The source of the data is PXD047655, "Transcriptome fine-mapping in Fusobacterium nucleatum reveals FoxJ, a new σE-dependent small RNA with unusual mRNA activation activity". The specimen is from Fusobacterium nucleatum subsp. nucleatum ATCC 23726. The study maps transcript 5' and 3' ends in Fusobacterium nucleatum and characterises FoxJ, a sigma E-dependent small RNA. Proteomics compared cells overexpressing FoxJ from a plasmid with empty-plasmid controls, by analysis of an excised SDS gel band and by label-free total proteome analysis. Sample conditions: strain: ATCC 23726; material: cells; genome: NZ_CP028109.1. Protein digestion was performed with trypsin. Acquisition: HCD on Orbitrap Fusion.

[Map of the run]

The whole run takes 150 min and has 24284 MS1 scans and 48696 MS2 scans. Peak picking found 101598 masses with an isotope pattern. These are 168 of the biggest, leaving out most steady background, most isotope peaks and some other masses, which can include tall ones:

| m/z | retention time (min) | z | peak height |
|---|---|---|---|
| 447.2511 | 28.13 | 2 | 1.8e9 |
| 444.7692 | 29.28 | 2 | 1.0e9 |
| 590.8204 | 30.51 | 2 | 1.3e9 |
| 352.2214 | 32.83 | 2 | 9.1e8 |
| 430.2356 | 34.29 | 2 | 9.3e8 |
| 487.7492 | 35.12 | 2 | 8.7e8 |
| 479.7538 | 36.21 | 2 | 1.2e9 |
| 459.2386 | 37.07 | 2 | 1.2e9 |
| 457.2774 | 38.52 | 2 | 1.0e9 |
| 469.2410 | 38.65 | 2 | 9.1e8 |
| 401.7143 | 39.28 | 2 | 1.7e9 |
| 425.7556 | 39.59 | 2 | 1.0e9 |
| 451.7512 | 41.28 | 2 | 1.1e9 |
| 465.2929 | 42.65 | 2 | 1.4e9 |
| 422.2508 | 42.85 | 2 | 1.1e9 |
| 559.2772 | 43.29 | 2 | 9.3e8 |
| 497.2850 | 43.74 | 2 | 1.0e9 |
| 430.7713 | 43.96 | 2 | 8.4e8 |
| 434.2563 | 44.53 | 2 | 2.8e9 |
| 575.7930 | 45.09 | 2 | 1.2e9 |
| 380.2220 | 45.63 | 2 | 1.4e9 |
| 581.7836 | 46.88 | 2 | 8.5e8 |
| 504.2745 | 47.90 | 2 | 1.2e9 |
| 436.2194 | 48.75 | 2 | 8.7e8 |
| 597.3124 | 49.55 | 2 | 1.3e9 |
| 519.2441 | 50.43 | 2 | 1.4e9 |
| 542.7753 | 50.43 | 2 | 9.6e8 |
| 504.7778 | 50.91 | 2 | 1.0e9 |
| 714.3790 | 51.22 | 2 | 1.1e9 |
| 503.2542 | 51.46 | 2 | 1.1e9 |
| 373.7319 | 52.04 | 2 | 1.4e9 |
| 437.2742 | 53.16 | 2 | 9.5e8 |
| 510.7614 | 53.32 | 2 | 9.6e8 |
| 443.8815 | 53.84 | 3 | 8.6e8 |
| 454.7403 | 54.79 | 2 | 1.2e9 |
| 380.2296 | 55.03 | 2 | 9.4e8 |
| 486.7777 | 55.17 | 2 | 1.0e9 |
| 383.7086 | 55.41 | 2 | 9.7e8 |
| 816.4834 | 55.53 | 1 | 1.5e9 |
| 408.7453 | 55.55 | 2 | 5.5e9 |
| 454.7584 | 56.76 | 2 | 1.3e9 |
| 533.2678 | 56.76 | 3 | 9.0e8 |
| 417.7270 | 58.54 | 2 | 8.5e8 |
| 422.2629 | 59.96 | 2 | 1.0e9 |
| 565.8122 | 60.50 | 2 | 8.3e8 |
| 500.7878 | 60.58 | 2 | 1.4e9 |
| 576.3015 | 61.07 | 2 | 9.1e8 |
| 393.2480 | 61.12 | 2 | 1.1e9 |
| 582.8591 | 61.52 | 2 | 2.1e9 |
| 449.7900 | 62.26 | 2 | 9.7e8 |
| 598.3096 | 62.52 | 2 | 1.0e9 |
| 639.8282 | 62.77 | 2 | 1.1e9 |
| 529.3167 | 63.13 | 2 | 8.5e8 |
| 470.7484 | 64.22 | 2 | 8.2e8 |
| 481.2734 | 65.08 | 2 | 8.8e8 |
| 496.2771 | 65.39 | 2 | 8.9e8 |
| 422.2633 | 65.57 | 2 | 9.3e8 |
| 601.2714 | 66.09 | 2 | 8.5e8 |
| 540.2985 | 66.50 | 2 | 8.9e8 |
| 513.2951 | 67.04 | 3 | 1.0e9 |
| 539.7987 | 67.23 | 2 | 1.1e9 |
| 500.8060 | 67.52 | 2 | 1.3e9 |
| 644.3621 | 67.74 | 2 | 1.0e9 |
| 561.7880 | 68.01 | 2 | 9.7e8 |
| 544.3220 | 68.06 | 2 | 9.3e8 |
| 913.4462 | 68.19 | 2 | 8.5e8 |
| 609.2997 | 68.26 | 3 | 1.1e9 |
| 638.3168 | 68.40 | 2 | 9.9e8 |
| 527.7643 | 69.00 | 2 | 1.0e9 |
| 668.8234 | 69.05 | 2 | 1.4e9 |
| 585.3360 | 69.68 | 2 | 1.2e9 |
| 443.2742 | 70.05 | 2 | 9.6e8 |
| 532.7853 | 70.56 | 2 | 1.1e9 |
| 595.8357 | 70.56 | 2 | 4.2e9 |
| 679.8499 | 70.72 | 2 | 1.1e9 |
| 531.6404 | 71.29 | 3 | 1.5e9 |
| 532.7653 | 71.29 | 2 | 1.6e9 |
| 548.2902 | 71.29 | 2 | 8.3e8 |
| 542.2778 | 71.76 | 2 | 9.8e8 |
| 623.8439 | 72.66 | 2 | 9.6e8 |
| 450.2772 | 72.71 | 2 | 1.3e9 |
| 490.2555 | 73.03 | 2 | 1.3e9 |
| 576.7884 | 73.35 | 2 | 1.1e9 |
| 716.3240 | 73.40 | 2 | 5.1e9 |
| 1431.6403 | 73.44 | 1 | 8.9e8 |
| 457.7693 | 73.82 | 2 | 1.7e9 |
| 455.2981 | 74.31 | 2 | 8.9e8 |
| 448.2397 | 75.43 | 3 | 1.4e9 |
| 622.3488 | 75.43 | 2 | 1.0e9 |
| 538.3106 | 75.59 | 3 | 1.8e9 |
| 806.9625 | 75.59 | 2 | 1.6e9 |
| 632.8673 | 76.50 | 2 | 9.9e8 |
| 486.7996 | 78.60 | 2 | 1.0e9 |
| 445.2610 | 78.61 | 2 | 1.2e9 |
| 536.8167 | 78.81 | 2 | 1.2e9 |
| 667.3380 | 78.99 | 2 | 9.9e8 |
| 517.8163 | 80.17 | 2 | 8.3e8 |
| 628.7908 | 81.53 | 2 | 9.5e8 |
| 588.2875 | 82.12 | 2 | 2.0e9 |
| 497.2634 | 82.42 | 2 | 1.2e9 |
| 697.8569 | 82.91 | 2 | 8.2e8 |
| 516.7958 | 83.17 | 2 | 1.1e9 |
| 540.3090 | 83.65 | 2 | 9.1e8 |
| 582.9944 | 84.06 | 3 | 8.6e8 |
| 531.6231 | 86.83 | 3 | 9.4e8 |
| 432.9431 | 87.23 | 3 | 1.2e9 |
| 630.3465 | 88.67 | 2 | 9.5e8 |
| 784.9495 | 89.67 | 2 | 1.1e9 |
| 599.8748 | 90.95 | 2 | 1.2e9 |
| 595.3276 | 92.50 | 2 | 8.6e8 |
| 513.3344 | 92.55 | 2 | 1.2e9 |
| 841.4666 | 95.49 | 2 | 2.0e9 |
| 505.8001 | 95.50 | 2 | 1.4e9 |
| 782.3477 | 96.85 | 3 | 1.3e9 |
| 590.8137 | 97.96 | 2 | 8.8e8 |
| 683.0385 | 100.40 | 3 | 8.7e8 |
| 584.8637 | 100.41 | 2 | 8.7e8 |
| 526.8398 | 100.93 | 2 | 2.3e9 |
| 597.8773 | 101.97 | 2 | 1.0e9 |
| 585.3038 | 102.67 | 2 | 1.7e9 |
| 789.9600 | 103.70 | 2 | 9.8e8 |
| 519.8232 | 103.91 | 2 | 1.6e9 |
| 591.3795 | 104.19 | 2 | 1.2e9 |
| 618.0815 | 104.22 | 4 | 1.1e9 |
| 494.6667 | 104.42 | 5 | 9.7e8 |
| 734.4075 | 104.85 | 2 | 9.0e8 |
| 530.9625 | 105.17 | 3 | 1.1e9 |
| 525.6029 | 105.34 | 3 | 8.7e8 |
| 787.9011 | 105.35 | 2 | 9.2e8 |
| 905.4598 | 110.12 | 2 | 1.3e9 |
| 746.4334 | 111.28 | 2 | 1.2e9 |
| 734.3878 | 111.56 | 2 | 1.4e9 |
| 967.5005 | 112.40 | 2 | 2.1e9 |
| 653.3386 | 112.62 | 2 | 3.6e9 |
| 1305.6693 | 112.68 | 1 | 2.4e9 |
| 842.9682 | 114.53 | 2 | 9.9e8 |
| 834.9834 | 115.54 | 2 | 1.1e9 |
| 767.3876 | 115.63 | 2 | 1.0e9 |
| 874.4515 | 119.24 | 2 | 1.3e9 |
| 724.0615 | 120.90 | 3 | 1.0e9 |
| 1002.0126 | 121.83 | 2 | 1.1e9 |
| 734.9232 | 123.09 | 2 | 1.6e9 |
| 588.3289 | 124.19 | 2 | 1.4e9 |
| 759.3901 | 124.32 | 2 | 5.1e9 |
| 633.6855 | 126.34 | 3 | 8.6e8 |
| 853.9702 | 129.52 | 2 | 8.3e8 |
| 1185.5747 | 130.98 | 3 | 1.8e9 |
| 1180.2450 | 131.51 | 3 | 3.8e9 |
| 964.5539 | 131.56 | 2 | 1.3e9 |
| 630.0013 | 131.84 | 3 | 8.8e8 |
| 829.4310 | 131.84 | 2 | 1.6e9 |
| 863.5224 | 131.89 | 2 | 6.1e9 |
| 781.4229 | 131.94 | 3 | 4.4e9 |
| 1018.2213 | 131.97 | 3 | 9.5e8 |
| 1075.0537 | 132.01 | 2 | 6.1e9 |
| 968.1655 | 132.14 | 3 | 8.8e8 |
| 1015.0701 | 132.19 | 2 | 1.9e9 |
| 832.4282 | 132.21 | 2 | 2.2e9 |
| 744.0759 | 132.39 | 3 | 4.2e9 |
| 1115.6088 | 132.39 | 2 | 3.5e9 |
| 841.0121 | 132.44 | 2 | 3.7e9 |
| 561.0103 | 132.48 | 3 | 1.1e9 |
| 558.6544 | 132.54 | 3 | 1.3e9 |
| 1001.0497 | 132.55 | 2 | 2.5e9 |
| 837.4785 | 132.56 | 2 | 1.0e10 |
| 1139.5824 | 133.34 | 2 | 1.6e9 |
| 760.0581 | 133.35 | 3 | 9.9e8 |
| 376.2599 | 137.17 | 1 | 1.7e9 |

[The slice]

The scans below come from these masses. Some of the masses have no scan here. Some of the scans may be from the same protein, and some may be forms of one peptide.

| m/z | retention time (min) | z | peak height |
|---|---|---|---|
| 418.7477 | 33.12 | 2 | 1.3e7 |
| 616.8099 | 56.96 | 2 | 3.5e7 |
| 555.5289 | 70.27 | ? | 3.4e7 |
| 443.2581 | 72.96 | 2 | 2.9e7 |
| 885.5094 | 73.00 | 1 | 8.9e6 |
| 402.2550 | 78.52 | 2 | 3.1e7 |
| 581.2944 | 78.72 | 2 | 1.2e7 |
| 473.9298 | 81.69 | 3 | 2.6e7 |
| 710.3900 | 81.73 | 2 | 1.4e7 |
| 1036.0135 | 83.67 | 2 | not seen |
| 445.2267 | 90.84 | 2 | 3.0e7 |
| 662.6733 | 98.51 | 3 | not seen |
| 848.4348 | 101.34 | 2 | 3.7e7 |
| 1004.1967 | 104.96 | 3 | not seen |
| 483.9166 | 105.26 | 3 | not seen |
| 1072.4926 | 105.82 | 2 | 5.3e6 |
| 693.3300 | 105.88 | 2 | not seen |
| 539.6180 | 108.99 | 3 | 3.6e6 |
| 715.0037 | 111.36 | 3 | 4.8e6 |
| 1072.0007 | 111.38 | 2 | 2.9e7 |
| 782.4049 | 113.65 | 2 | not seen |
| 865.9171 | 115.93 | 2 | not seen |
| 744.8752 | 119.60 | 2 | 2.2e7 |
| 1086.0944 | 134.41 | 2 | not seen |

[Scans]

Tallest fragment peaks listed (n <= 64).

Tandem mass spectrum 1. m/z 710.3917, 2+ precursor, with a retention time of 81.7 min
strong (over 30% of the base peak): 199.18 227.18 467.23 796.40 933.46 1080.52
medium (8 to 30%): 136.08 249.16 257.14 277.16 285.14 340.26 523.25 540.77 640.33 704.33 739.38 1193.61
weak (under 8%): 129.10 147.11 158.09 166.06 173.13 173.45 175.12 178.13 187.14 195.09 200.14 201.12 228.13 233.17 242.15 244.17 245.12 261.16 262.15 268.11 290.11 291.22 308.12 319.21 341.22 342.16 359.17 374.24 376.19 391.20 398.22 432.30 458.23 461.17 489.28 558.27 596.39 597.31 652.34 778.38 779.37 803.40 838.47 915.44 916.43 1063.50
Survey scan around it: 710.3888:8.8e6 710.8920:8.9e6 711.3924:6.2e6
Putative IDs: {"LLIFHGSYLNSR": "very high"}
Ions assigned: Imm-Y 136.08; y1-NH3 158.09; y1 175.12; internal HG 195.09; a2 199.18; internal LN-CO 200.14; b2 227.18; internal LN 228.13; internal IF-CO 233.17; y2-NH3 245.12; internal YL-CO 249.16; internal FH-CO 257.14; internal IF 261.16; y2 262.15; internal YL 277.16; internal FH 285.14; internal GSY-H2O 290.11; internal GSY 308.12; b3 340.26; internal FHG 342.16; y3-NH3 359.17; internal LIF 374.24; y3 376.19; internal YLN 391.20; internal IFH 398.22; y8-H2O^2+ 458.23; y8^2+ 467.23; y4 489.28; y9^2+ 540.77; y10^2+ 597.31; y5 652.34; y6 739.38; y7-H2O 778.38; y7-NH3 779.37; y7 796.40; y8-H2O 915.44; y8-NH3 916.43; y8 933.46; y9-NH3 1063.50; y9 1080.52; y10 1193.61

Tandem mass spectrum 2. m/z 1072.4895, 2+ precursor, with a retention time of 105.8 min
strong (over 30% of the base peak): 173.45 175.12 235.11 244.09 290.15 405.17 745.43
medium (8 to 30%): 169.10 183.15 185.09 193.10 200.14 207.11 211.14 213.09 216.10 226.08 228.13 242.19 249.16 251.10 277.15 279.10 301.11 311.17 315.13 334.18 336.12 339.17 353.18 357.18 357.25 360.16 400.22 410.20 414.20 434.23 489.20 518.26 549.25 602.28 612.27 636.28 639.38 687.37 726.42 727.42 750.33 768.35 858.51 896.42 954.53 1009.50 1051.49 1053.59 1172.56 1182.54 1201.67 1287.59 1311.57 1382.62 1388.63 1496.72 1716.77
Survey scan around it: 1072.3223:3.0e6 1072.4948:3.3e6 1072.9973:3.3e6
Putative IDs: {"ENLAGGDVTDYIQSYIN(deam)DR": "very high"}
Ions assigned: y1 175.12; a2 216.10; b2-H2O 226.08; b2 244.09; y2 290.15; internal AGGD 301.11; b3-H2O 339.17; b3 357.18; y3 405.17; b4-H2O 410.20; y4 518.26; y6 768.35; y7 896.42; y8 1009.50; y9 1172.56; y10 1287.59; y11 1388.63; y15 1716.77

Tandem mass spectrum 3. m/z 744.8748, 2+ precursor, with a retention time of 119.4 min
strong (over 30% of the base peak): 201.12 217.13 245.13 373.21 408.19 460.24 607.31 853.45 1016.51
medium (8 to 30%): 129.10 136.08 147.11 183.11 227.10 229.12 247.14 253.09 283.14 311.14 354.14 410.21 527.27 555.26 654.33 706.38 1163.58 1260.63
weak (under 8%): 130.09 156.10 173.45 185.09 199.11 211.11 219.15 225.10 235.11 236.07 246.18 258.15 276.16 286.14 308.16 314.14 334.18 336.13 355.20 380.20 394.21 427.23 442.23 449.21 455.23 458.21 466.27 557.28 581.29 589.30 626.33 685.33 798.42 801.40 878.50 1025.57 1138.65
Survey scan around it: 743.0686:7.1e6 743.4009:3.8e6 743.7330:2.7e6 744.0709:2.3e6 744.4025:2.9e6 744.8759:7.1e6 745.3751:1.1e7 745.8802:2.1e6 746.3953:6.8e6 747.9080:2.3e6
Putative IDs: {"EVPFYFVFSPEK": "very high"}
Ions assigned: y1-H2O 129.10; y1-NH3 130.09; Imm-Y 136.08; y1 147.11; internal SP 185.09; internal PE-CO 199.11; a2 201.12; b2-H2O 211.11; internal PF-CO 217.13; internal FV-CO 219.15; internal PE 227.10; b2 229.12; internal FS 235.11; internal PF 245.13; internal FV 247.14; y2-H2O 258.15; y2 276.16; internal FY-CO 283.14; b3-H2O 308.16; internal FY 311.14; internal SPE 314.14; internal VFS 334.18; y3-H2O 355.20; y3 373.21; internal FVF 394.21; internal PFY 408.19; internal YFV 410.21; y4-H2O 442.23; b4-H2O 455.23; internal FYF 458.21; y4 460.24; internal PFYF 555.26; internal FYFV 557.28; y5-H2O 589.30; y5 607.31; internal PFYFV 654.33; y6 706.38; internal PFYFVF 801.40; y7 853.45; y8 1016.51; y9 1163.58; y10 1260.63

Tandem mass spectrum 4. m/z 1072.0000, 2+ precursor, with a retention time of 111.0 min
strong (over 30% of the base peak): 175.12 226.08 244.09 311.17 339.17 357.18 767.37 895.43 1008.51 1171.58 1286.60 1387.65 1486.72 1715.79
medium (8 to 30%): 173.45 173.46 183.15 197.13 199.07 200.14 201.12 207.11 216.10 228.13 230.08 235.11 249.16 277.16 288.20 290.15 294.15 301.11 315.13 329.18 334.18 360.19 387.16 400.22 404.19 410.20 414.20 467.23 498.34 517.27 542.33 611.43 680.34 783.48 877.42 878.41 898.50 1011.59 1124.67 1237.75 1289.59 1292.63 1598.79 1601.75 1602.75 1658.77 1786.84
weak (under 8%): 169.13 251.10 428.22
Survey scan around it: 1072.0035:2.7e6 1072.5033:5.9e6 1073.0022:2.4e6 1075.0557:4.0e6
Compared with scan 2, this peptide measures about 0.98 Da lighter. The peaks in common include that scan's b2, b3, y1 and y2. Shifted by that mass: scan 2's y3 to 404.19, y4 to 517.27, y6 to 767.37, y7 to 895.43, y8 to 1008.51.
Putative IDs: {"ENLAGGDVTDYIQSYINDR": "very high"}
Ions assigned: y1 175.12; internal NL-CO 200.14; internal VT 201.12; a2 216.10; b2-H2O 226.08; internal NL 228.13; internal ND 230.08; b2 244.09; internal YI-CO 249.16; internal SY 251.10; internal YI 277.16; y2 290.15; internal AGGD 301.11; a3 329.18; b3-H2O 339.17; b3 357.18; y3-NH3 387.16; a4 400.22; y3 404.19; b4-H2O 410.20; b4 428.22; b5-H2O 467.23; y4 517.27; y5 680.34; y6 767.37; y7-H2O 877.42; y7-NH3 878.41; y7 895.43; y8 1008.51; y9 1171.58; y10 1286.60; y11 1387.65; y12 1486.72; y13 1601.75; y13 isotope 1602.75; y14 1658.77; y15 1715.79; y16 1786.84

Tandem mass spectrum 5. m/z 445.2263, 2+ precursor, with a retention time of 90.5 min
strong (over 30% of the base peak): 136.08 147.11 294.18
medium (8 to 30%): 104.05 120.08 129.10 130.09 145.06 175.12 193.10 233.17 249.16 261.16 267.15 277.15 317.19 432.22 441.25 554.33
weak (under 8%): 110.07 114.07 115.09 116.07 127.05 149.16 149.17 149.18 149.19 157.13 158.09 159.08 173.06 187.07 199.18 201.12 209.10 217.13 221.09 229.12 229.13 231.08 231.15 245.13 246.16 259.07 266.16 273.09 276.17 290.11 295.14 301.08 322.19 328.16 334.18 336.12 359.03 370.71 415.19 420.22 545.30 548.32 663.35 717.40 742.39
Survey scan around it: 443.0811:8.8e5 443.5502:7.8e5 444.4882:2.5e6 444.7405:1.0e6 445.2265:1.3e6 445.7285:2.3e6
Putative IDs: {"DGYIFFK": "very high"}
Ions assigned: Imm-F 120.08; y1-H2O 129.10; y1-NH3 130.09; Imm-Y 136.08; a2 145.06; y1 147.11; b2 173.06; internal GY-CO 193.10; internal GY 221.09; internal IF-CO 233.17; internal IF 261.16; internal FF-CO 267.15; y2-H2O 276.17; y2-NH3 277.15; y2 294.18; internal FF 295.14; internal GYI 334.18; b3 336.12; y3 441.25; y4 554.33; y5 717.40
Likely also present: IAHKYEIPFMLDAAR, charge 4, m/z 444.49; its peaks: y1 175.12; y2 246.16; y3 317.19; b3 322.19; y4 432.22; y5 545.30; b6 742.39

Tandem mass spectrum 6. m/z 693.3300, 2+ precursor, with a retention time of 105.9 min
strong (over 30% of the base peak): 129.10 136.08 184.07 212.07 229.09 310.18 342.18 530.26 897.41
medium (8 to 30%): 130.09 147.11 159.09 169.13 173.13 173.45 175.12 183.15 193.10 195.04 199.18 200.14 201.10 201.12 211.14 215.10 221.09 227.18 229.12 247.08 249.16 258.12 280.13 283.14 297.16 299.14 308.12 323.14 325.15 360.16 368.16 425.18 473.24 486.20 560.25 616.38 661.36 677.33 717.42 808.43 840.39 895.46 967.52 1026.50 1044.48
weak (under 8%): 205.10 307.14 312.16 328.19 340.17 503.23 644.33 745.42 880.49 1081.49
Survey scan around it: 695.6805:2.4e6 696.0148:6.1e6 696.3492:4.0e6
Putative IDs: {"NNLFGYFGYYK": "very high"}
Ions assigned: y1-H2O 129.10; y1-NH3 130.09; Imm-Y 136.08; y1 147.11; internal GY-CO 193.10; a2 201.10; internal FG 205.10; b2-NH3 212.07; internal GY 221.09; b2 229.09; y2 310.18; b3-NH3 325.15; b3 342.18; internal FGY 368.16; internal GYFG 425.18; y3 473.24; y4 530.26; y5 677.33; y6 840.39; y7 897.41; y8 1044.48

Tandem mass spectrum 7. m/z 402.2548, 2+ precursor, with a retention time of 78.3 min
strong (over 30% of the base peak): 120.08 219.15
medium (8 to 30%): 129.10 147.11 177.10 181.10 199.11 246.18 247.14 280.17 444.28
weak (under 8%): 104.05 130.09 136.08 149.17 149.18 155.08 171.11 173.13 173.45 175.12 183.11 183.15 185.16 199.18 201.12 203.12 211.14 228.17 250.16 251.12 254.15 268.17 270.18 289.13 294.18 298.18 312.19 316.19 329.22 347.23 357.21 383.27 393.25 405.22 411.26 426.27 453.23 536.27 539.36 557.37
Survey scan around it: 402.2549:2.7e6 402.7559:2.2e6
Putative IDs: {"FVIPTVK": "very high"}
Ions assigned: Imm-F 120.08; y1-H2O 129.10; y1-NH3 130.09; y1 147.11; internal PT-CO 171.11; internal TV-CO 173.13; internal PT-H2O 181.10; internal TV-H2O 183.11; internal IP-CO 183.15; internal PT 199.11; internal TV 201.12; internal IP 211.14; a2 219.15; y2-H2O 228.17; y2 246.18; b2 247.14; y5-H2O^2+ 270.18; internal PTV-H2O 280.17; internal IPT-H2O 294.18; internal PTV 298.18; internal IPT 312.19; y3-H2O 329.22; y3 347.23; prec-H2O^2+ 393.25; internal VIPT 411.26; y4-H2O 426.27; y4 444.28; y5-H2O 539.36; y5 557.37

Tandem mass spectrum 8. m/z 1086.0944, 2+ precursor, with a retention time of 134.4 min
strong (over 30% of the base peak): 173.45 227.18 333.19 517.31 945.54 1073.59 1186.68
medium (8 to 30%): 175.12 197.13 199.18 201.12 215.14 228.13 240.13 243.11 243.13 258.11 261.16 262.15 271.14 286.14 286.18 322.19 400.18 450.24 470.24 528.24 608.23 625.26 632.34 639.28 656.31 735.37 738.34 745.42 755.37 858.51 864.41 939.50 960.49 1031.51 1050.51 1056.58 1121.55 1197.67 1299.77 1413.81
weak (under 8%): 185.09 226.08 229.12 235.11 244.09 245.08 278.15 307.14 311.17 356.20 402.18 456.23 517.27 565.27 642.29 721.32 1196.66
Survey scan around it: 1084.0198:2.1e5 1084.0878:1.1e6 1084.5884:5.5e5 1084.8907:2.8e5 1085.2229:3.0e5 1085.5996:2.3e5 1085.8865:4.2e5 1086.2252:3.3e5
Putative IDs: no reliable match

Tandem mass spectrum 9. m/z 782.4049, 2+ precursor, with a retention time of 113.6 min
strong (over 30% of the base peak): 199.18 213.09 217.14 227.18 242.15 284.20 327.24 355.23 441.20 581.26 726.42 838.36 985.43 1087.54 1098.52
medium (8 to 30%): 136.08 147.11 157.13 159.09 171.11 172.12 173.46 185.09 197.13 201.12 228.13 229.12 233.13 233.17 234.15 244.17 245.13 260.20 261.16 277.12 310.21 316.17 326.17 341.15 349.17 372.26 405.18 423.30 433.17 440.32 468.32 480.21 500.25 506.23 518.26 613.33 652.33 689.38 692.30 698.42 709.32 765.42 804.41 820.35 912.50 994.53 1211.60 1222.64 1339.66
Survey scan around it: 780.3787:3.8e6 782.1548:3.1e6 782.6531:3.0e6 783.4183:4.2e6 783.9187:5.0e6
Putative IDs: unknown

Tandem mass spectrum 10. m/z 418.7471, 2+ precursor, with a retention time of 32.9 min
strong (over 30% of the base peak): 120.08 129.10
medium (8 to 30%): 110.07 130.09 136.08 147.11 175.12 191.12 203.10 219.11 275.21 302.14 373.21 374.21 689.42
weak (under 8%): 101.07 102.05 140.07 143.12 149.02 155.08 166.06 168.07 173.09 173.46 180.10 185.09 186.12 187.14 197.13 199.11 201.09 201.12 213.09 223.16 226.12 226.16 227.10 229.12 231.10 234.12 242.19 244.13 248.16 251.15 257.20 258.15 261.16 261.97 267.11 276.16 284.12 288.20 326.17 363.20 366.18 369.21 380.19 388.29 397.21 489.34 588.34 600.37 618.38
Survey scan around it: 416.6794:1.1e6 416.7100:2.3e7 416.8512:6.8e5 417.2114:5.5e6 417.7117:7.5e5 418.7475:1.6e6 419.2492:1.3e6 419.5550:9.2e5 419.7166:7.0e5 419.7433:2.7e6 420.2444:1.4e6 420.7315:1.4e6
Putative IDs: {"FAETIKK": "very high"}
Ions assigned: Imm-E 102.05; Imm-F 120.08; y1-H2O 129.10; y1-NH3 130.09; y1 147.11; internal AE-CO 173.09; a2 191.12; internal AE 201.09; internal ET-CO 203.10; internal ET-H2O 213.09; b2 219.11; internal ET 231.10; internal IK 242.19; y2-H2O 257.20; y2 275.21; internal AET-H2O 284.12; internal AET 302.14; y3 388.29; y4 489.34; y5-H2O 600.37; y5 618.38; y6 689.42

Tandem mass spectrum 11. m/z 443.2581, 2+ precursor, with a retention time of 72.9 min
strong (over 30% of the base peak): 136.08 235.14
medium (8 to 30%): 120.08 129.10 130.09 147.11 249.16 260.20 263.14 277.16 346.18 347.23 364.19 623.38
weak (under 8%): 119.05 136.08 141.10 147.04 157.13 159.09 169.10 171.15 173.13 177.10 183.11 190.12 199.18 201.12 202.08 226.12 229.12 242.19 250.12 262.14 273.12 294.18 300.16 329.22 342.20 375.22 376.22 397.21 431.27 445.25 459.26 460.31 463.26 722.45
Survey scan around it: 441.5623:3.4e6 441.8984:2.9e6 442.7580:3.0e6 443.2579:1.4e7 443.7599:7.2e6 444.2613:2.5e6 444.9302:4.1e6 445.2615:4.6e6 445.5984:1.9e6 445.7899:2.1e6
Putative IDs: {"YVYLSIK": "very high"}
Ions assigned: y1-H2O 129.10; y1-NH3 130.09; Imm-Y 136.08; y1 147.11; internal LS-CO 173.13; internal LS-H2O 183.11; internal LS 201.12; a2 235.14; y2-H2O 242.19; internal YL-CO 249.16; y2 260.20; b2 263.14; internal YL 277.16; y3-H2O 329.22; internal YLS-H2O 346.18; y3 347.23; internal YLS 364.19; internal VYL 376.22; y4 460.31; internal VYLS 463.26; y5 623.38; y6 722.45

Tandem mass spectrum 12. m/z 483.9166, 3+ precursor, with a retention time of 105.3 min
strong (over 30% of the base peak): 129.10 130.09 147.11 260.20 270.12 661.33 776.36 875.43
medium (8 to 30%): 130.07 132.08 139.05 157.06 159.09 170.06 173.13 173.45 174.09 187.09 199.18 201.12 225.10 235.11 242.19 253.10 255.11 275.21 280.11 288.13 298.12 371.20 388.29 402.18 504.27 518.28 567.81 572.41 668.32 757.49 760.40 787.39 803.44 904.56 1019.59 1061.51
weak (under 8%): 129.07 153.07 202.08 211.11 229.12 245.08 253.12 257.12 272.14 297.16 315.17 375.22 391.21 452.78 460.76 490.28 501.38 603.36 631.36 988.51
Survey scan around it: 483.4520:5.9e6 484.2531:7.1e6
Putative IDs: {"EWVDRFIEDLK": "very high"}
Ions assigned: y1-H2O 129.10; y1-NH3 130.09; y1 147.11; Imm-W 159.09; y2-H2O 242.19; y2 260.20; a2 288.13; b2-H2O 298.12; internal VDR 371.20; y3 375.22; y7^2+ 460.76; y4 504.27; y8^2+ 518.28; y9^2+ 567.81; b5-H2O 668.32

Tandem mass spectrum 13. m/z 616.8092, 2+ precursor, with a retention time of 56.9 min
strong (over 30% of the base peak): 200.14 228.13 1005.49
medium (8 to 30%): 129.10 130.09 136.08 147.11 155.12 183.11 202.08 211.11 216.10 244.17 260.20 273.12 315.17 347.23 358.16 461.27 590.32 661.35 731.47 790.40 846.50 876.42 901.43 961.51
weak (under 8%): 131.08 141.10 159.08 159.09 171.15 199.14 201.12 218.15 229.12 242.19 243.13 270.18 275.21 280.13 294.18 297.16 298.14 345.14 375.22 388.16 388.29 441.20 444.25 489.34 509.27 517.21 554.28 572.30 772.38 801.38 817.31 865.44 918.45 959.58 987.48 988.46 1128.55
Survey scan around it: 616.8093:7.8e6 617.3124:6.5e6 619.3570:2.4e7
Putative IDs: {"NLSQEAENSLK": "very high"}
Ions assigned: y1-H2O 129.10; y1-NH3 130.09; y1 147.11; internal LS-H2O 183.11; a2 200.14; internal LS 201.12; internal NS 202.08; b2-NH3 211.11; internal SQ 216.10; b2 228.13; y2-H2O 242.19; y2 260.20; b3-H2O 297.16; b3-NH3 298.14; b3 315.17; internal SQE 345.14; y3 347.23; y4-NH3 444.25; y4 461.27; y5-H2O 572.30; y5 590.32; y6 661.35; y7-H2O 772.38; y7 790.40; y8-NH3 901.43; y8 918.45; y9-H2O 987.48; y9-NH3 988.46; y9 1005.49

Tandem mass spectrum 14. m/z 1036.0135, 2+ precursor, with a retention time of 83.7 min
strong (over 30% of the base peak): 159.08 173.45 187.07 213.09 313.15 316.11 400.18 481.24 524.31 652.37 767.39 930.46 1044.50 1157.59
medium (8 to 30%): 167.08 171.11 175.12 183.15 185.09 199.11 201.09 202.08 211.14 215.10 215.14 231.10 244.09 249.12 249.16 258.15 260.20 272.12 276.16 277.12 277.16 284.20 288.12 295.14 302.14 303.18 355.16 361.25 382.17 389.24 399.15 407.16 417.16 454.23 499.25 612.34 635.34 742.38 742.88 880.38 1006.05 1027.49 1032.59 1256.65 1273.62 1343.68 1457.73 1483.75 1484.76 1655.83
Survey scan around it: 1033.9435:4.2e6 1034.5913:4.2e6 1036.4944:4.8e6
Putative IDs: {"VGVDTDPLNNHNLEYLEK picked at isotope +1": "low"}
Ions assigned: y2-H2O 258.15; y2 276.16; y3 389.24; b5-H2O 454.23; y12^2+ 742.38; y12^2+ isotope 742.88; y10 1273.62; y12 1483.75; y12 isotope 1484.76

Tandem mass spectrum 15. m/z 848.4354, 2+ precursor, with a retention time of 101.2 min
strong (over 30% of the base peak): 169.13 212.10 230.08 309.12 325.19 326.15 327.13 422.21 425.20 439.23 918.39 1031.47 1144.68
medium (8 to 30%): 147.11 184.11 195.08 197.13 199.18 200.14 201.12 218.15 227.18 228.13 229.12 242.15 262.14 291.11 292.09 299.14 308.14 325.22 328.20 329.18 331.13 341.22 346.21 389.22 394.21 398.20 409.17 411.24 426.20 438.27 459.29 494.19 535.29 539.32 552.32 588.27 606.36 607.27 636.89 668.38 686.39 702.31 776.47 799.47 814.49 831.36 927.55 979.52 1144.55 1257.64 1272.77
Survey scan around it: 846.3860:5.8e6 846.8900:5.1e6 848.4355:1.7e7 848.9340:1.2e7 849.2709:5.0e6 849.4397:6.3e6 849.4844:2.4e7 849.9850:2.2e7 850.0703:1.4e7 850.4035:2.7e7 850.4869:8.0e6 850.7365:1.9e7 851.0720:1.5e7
Putative IDs: {"NPNLLILSENYYDK": "very high"}
Ions assigned: y1 147.11; a2 184.11; b2-NH3 195.08; internal LL-CO 199.18; internal NL-CO 200.14; internal LS 201.12; b2 212.10; internal LL 227.18; internal NL 228.13; y2 262.14; b3-H2O 308.14; b3-NH3 309.12; internal PNL 325.19; b3 326.15; internal SEN 331.13; internal NLL 341.22; a4 411.24; b4-NH3 422.21; y3 425.20; internal PNLL 438.27; b4 439.23; internal SENY 494.19; b5-NH3 535.29; b5 552.32; y4 588.27; y5 702.31; y6 831.36; y7 918.39; y8 1031.47; y9 1144.55; y10 1257.64

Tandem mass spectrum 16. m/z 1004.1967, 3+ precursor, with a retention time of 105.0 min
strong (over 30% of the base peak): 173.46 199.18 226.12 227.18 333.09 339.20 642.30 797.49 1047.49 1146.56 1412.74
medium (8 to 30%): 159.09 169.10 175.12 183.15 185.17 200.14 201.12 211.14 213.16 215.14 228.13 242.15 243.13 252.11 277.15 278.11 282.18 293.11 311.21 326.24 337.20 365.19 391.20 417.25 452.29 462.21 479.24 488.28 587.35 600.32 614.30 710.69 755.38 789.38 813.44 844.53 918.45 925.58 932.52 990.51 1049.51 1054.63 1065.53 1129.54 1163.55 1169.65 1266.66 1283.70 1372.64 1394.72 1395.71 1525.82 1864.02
Putative IDs: {"AGVHNYIYEVPAGLIENDEKPIVALER picked at isotope +1": "very high"}
Ions assigned: internal PA 169.10; y1 175.12; internal PI-CO 183.15; internal IV-CO 185.17; internal LI-CO 199.18; a3 200.14; internal PI 211.14; internal IV 213.16; internal IE-CO 215.14; internal PAG 226.12; internal LI 227.18; b3 228.13; internal AGL 242.15; internal IE 243.13; internal HN 252.11; internal YI 277.15; internal NY 278.11; internal YE 293.11; a4 337.20; internal PAGL 339.20; b4 365.19; internal NYI 391.20; y3 417.25; internal PAGLI 452.29; b5-NH3 462.21; b5 479.24; y4 488.28; y5 587.35; a6 614.30; b6 642.30; b7 755.38; y7 797.49; b8 918.45; y8 925.58; y17^2+ 932.52; b9 1047.49; y9 1054.63; b10-NH3 1129.54; b10 1146.56; y10 1169.65; y11-NH3 1266.66; y11 1283.70; y12-H2O 1394.72; y12-NH3 1395.71; y12 1412.74; y13 1525.82; y17 1864.02

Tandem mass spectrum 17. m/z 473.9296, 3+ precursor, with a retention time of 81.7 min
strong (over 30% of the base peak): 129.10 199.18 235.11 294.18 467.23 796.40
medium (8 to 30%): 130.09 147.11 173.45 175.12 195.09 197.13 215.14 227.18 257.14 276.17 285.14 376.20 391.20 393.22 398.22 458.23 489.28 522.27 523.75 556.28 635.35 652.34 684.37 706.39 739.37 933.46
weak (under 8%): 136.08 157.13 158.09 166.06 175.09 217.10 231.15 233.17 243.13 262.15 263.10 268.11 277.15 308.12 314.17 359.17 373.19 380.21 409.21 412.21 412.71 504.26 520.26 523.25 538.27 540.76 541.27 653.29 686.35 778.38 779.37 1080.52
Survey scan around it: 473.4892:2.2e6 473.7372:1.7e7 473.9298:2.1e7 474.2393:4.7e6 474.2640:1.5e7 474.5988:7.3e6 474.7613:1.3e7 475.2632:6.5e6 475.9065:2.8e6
The same neutral mass as scan 1, at another charge and at about the same time. Recurring here: that scan's y4, y5, y6, y7, y8, y8^2+, y9 and y9^2+.
Putative IDs: {"LLIFHGSYLNSR": "very high"}
Ions assigned: Imm-Y 136.08; y1-NH3 158.09; y1 175.12; internal HG 195.09; a2 199.18; b2 227.18; internal FH-CO 257.14; y2 262.15; internal YL 277.15; internal FH 285.14; internal GSY 308.12; y3-NH3 359.17; y3 376.20; internal IFH 398.22; y8-H2O^2+ 458.23; y8^2+ 467.23; y4 489.28; y9^2+ 540.76; y5 652.34; y6 739.37; y7-H2O 778.38; y7-NH3 779.37; y7 796.40; y8 933.46; y9 1080.52
Likely also present: DFKFDFK, charge 2, m/z 473.74; its peaks: y1 147.11; b2 263.10; y2 294.18; b3 391.20; y3 409.21; b4 538.27; y4 556.28; b5 653.29; y5 684.37

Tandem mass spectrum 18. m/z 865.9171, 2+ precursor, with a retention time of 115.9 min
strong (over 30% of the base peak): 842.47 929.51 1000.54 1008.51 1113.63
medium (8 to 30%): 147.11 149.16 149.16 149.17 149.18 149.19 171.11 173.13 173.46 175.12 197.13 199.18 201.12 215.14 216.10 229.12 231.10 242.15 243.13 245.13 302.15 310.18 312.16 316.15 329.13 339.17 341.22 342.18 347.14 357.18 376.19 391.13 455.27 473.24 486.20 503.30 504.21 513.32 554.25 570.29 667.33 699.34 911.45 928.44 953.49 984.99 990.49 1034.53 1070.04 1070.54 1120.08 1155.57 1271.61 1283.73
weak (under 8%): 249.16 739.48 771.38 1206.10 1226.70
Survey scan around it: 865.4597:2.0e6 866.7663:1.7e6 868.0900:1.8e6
Putative IDs: {"MSQLDFPPFLDEYK picked at isotope +1": "very high"}
Ions assigned: y1 147.11; y2 310.18; b3-H2O 329.13; internal FPP 342.18; b3 347.14; internal QLD 357.18; internal LDF 376.19; internal PPFL 455.27; internal LDFP 473.24; y4 554.25; internal PPFLD 570.29; y5 667.33; internal PPFLDE 699.34; y7 911.45; y8-H2O 990.49; y8 1008.51; y9 1155.57

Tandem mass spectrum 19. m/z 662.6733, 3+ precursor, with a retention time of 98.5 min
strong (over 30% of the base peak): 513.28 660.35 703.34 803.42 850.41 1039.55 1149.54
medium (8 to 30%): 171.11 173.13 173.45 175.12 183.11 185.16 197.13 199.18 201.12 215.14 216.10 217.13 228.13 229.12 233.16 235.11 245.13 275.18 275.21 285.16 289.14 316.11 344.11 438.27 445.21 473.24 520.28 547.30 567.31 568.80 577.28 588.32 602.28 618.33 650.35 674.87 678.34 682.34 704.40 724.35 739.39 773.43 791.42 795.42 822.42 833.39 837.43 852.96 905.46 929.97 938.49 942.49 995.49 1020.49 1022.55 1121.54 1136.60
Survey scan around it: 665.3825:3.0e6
Putative IDs: {"KMSQLDFPPFLDEYKK": "very high"}
Ions assigned: b4-H2O^2+ 229.12; y2 275.21; y3 438.27; internal LDFP 473.24; y8^2+ 520.28; y4 567.31; y9^2+ 568.80; b5 588.32; internal PFLDE 602.28; y5 682.34; b6 703.34; y6 795.42; a7 822.42; b7-NH3 833.39; b7 850.41; y7 942.49; y8 1039.55; y9 1136.60

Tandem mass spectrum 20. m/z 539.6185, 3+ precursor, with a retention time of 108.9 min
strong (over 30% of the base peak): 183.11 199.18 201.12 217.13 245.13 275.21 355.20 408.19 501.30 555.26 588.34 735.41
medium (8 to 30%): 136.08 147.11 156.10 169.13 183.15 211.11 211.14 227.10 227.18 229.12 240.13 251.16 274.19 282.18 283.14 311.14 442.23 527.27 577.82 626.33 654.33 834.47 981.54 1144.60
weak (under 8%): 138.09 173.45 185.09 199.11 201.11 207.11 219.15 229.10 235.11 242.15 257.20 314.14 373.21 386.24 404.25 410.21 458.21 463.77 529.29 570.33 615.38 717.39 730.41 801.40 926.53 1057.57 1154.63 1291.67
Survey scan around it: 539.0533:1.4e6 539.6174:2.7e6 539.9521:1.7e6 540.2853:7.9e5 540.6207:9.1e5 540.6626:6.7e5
Compared with scan 3, the neutral mass is about 128.10 Da heavier. Shared peaks include scan 3's b2 and y1. Shifted by that mass: scan 3's y2 to 404.25 (y3 here), y3 to 501.30 (y4 here), y4 to 588.34 (y5 here), y5 to 735.41 (y6 here), y6 to 834.47 (y7 here).
Putative IDs: {"EVPFYFVFSPEKK": "very high"}
Ions assigned: Imm-Y 136.08; y1 147.11; a2 201.12; b2-H2O 211.11; b2 229.12; y4-H2O^2+ 242.15; y4^2+ 251.16; y2-H2O 257.20; y2 275.21; internal SPE 314.14; internal PEK 355.20; y3-H2O 386.24; y3 404.25; internal PFY 408.19; internal YFV 410.21; internal SPEK 442.23; internal FYF 458.21; y4 501.30; internal PFYF 555.26; y5-H2O 570.33; y5 588.34; internal PFYFV 654.33; y6-H2O 717.39; y6 735.41; internal PFYFVF 801.40; y7 834.47; y8 981.54; y9 1144.60; y10 1291.67

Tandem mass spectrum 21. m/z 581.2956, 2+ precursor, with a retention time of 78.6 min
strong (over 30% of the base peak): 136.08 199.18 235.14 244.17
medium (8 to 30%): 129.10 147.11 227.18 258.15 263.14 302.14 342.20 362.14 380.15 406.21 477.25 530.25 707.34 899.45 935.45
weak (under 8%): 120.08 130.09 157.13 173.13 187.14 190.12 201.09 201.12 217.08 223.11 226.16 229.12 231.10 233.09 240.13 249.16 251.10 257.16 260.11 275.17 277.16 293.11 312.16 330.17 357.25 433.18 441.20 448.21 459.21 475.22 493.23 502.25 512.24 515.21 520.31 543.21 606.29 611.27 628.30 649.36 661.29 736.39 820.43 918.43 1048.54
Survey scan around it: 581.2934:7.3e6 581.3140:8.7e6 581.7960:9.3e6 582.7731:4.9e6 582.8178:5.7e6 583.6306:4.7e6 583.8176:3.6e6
Putative IDs: {"YVYSEYLPK": "very high"}
Ions assigned: y1-H2O 129.10; y1-NH3 130.09; Imm-Y 136.08; y1 147.11; internal SE 217.08; internal YS-CO 223.11; y2-H2O 226.16; internal YS-H2O 233.09; a2 235.14; y2 244.17; internal YL-CO 249.16; internal YS 251.10; b2 263.14; internal YL 277.16; internal EY 293.11; y3 357.25; internal YSE-H2O 362.14; internal YSE 380.15; internal SEYL 493.23; y4 520.31; internal YSEY 543.21; y5 649.36; y6 736.39; y7 899.45; b7 918.43
Likely also present: IIDITEAMQK, charge 2, m/z 581.31; its peaks: b2 227.18; y2 275.17; b3 342.20; y3 406.21; y4 477.25; y5 606.29; y6 707.34; y7 820.43; y8 935.45; y9 1048.54

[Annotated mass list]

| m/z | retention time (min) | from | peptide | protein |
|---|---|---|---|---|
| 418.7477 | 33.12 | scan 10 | FAETIKK | AlgX/AlgJ SGNH hydrolase-like domain-containing protein (D5RFF2) |
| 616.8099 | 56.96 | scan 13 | NLSQEAENSLK | AlgX/AlgJ SGNH hydrolase-like domain-containing protein (D5RFF2) |
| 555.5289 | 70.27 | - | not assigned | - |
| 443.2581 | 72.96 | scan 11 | YVYLSIK | AlgX/AlgJ SGNH hydrolase-like domain-containing protein (D5RFF2) |
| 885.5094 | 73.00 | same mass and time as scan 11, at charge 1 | YVYLSIK | AlgX/AlgJ SGNH hydrolase-like domain-containing protein (D5RFF2) |
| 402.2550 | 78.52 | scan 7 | FVIPTVK | AlgX/AlgJ SGNH hydrolase-like domain-containing protein (D5RFF2) |
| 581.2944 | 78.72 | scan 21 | YVYSEYLPK | AlgX/AlgJ SGNH hydrolase-like domain-containing protein (D5RFF2) |
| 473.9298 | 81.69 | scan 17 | LLIFHGSYLNSR | AlgX/AlgJ SGNH hydrolase-like domain-containing protein (D5RFF2) |
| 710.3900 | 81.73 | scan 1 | LLIFHGSYLNSR | AlgX/AlgJ SGNH hydrolase-like domain-containing protein (D5RFF2) |
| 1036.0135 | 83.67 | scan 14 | VGVDTDPLNNHNLEYLEK picked at isotope +1 (uncertain) | Hydrolase, NUDIX family (D5RBJ2), if the peptide is right |
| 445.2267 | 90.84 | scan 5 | DGYIFFK | AlgX/AlgJ SGNH hydrolase-like domain-containing protein (D5RFF2) |
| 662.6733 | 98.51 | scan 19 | KMSQLDFPPFLDEYKK | AlgX/AlgJ SGNH hydrolase-like domain-containing protein (D5RFF2) |
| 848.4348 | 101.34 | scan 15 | NPNLLILSENYYDK | AlgX/AlgJ SGNH hydrolase-like domain-containing protein (D5RFF2) |
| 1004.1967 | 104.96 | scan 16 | AGVHNYIYEVPAGLIENDEKPIVALER picked at isotope +1 | Hydrolase, NUDIX family (D5RBJ2) |
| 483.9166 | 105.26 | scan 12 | EWVDRFIEDLK | AlgX/AlgJ SGNH hydrolase-like domain-containing protein (D5RFF2) |
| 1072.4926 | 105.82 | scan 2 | ENLAGGDVTDYIQSYIN(deam)DR | AlgX/AlgJ SGNH hydrolase-like domain-containing protein (D5RFF2) |
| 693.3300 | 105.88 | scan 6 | NNLFGYFGYYK | AlgX/AlgJ SGNH hydrolase-like domain-containing protein (D5RFF2) |
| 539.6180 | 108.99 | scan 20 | EVPFYFVFSPEKK | AlgX/AlgJ SGNH hydrolase-like domain-containing protein (D5RFF2) |
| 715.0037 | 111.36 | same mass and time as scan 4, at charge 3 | ENLAGGDVTDYIQSYINDR | AlgX/AlgJ SGNH hydrolase-like domain-containing protein (D5RFF2) |
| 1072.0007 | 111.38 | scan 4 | ENLAGGDVTDYIQSYINDR | AlgX/AlgJ SGNH hydrolase-like domain-containing protein (D5RFF2) |
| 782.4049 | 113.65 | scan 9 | not assigned | - |
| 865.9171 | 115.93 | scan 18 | MSQLDFPPFLDEYK picked at isotope +1 | AlgX/AlgJ SGNH hydrolase-like domain-containing protein (D5RFF2) |
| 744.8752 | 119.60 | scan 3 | EVPFYFVFSPEK | AlgX/AlgJ SGNH hydrolase-like domain-containing protein (D5RFF2) |
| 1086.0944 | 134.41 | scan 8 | not assigned | - |

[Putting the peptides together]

- Scans 1, 2, 3, 4, 5, 6, 7, 10, 11, 12, 13, 15, 17, 18, 19, 20 and 21: 15 peptides of AlgX/AlgJ SGNH hydrolase-like domain-containing protein (HMPREF0397_1937, D5RFF2). These scans cover residues 45-63, 95-101, 115-121, 130-151, 158-168, 220-233, 275-308, 311-317, 361-376 and 416-422 of its 465 residues.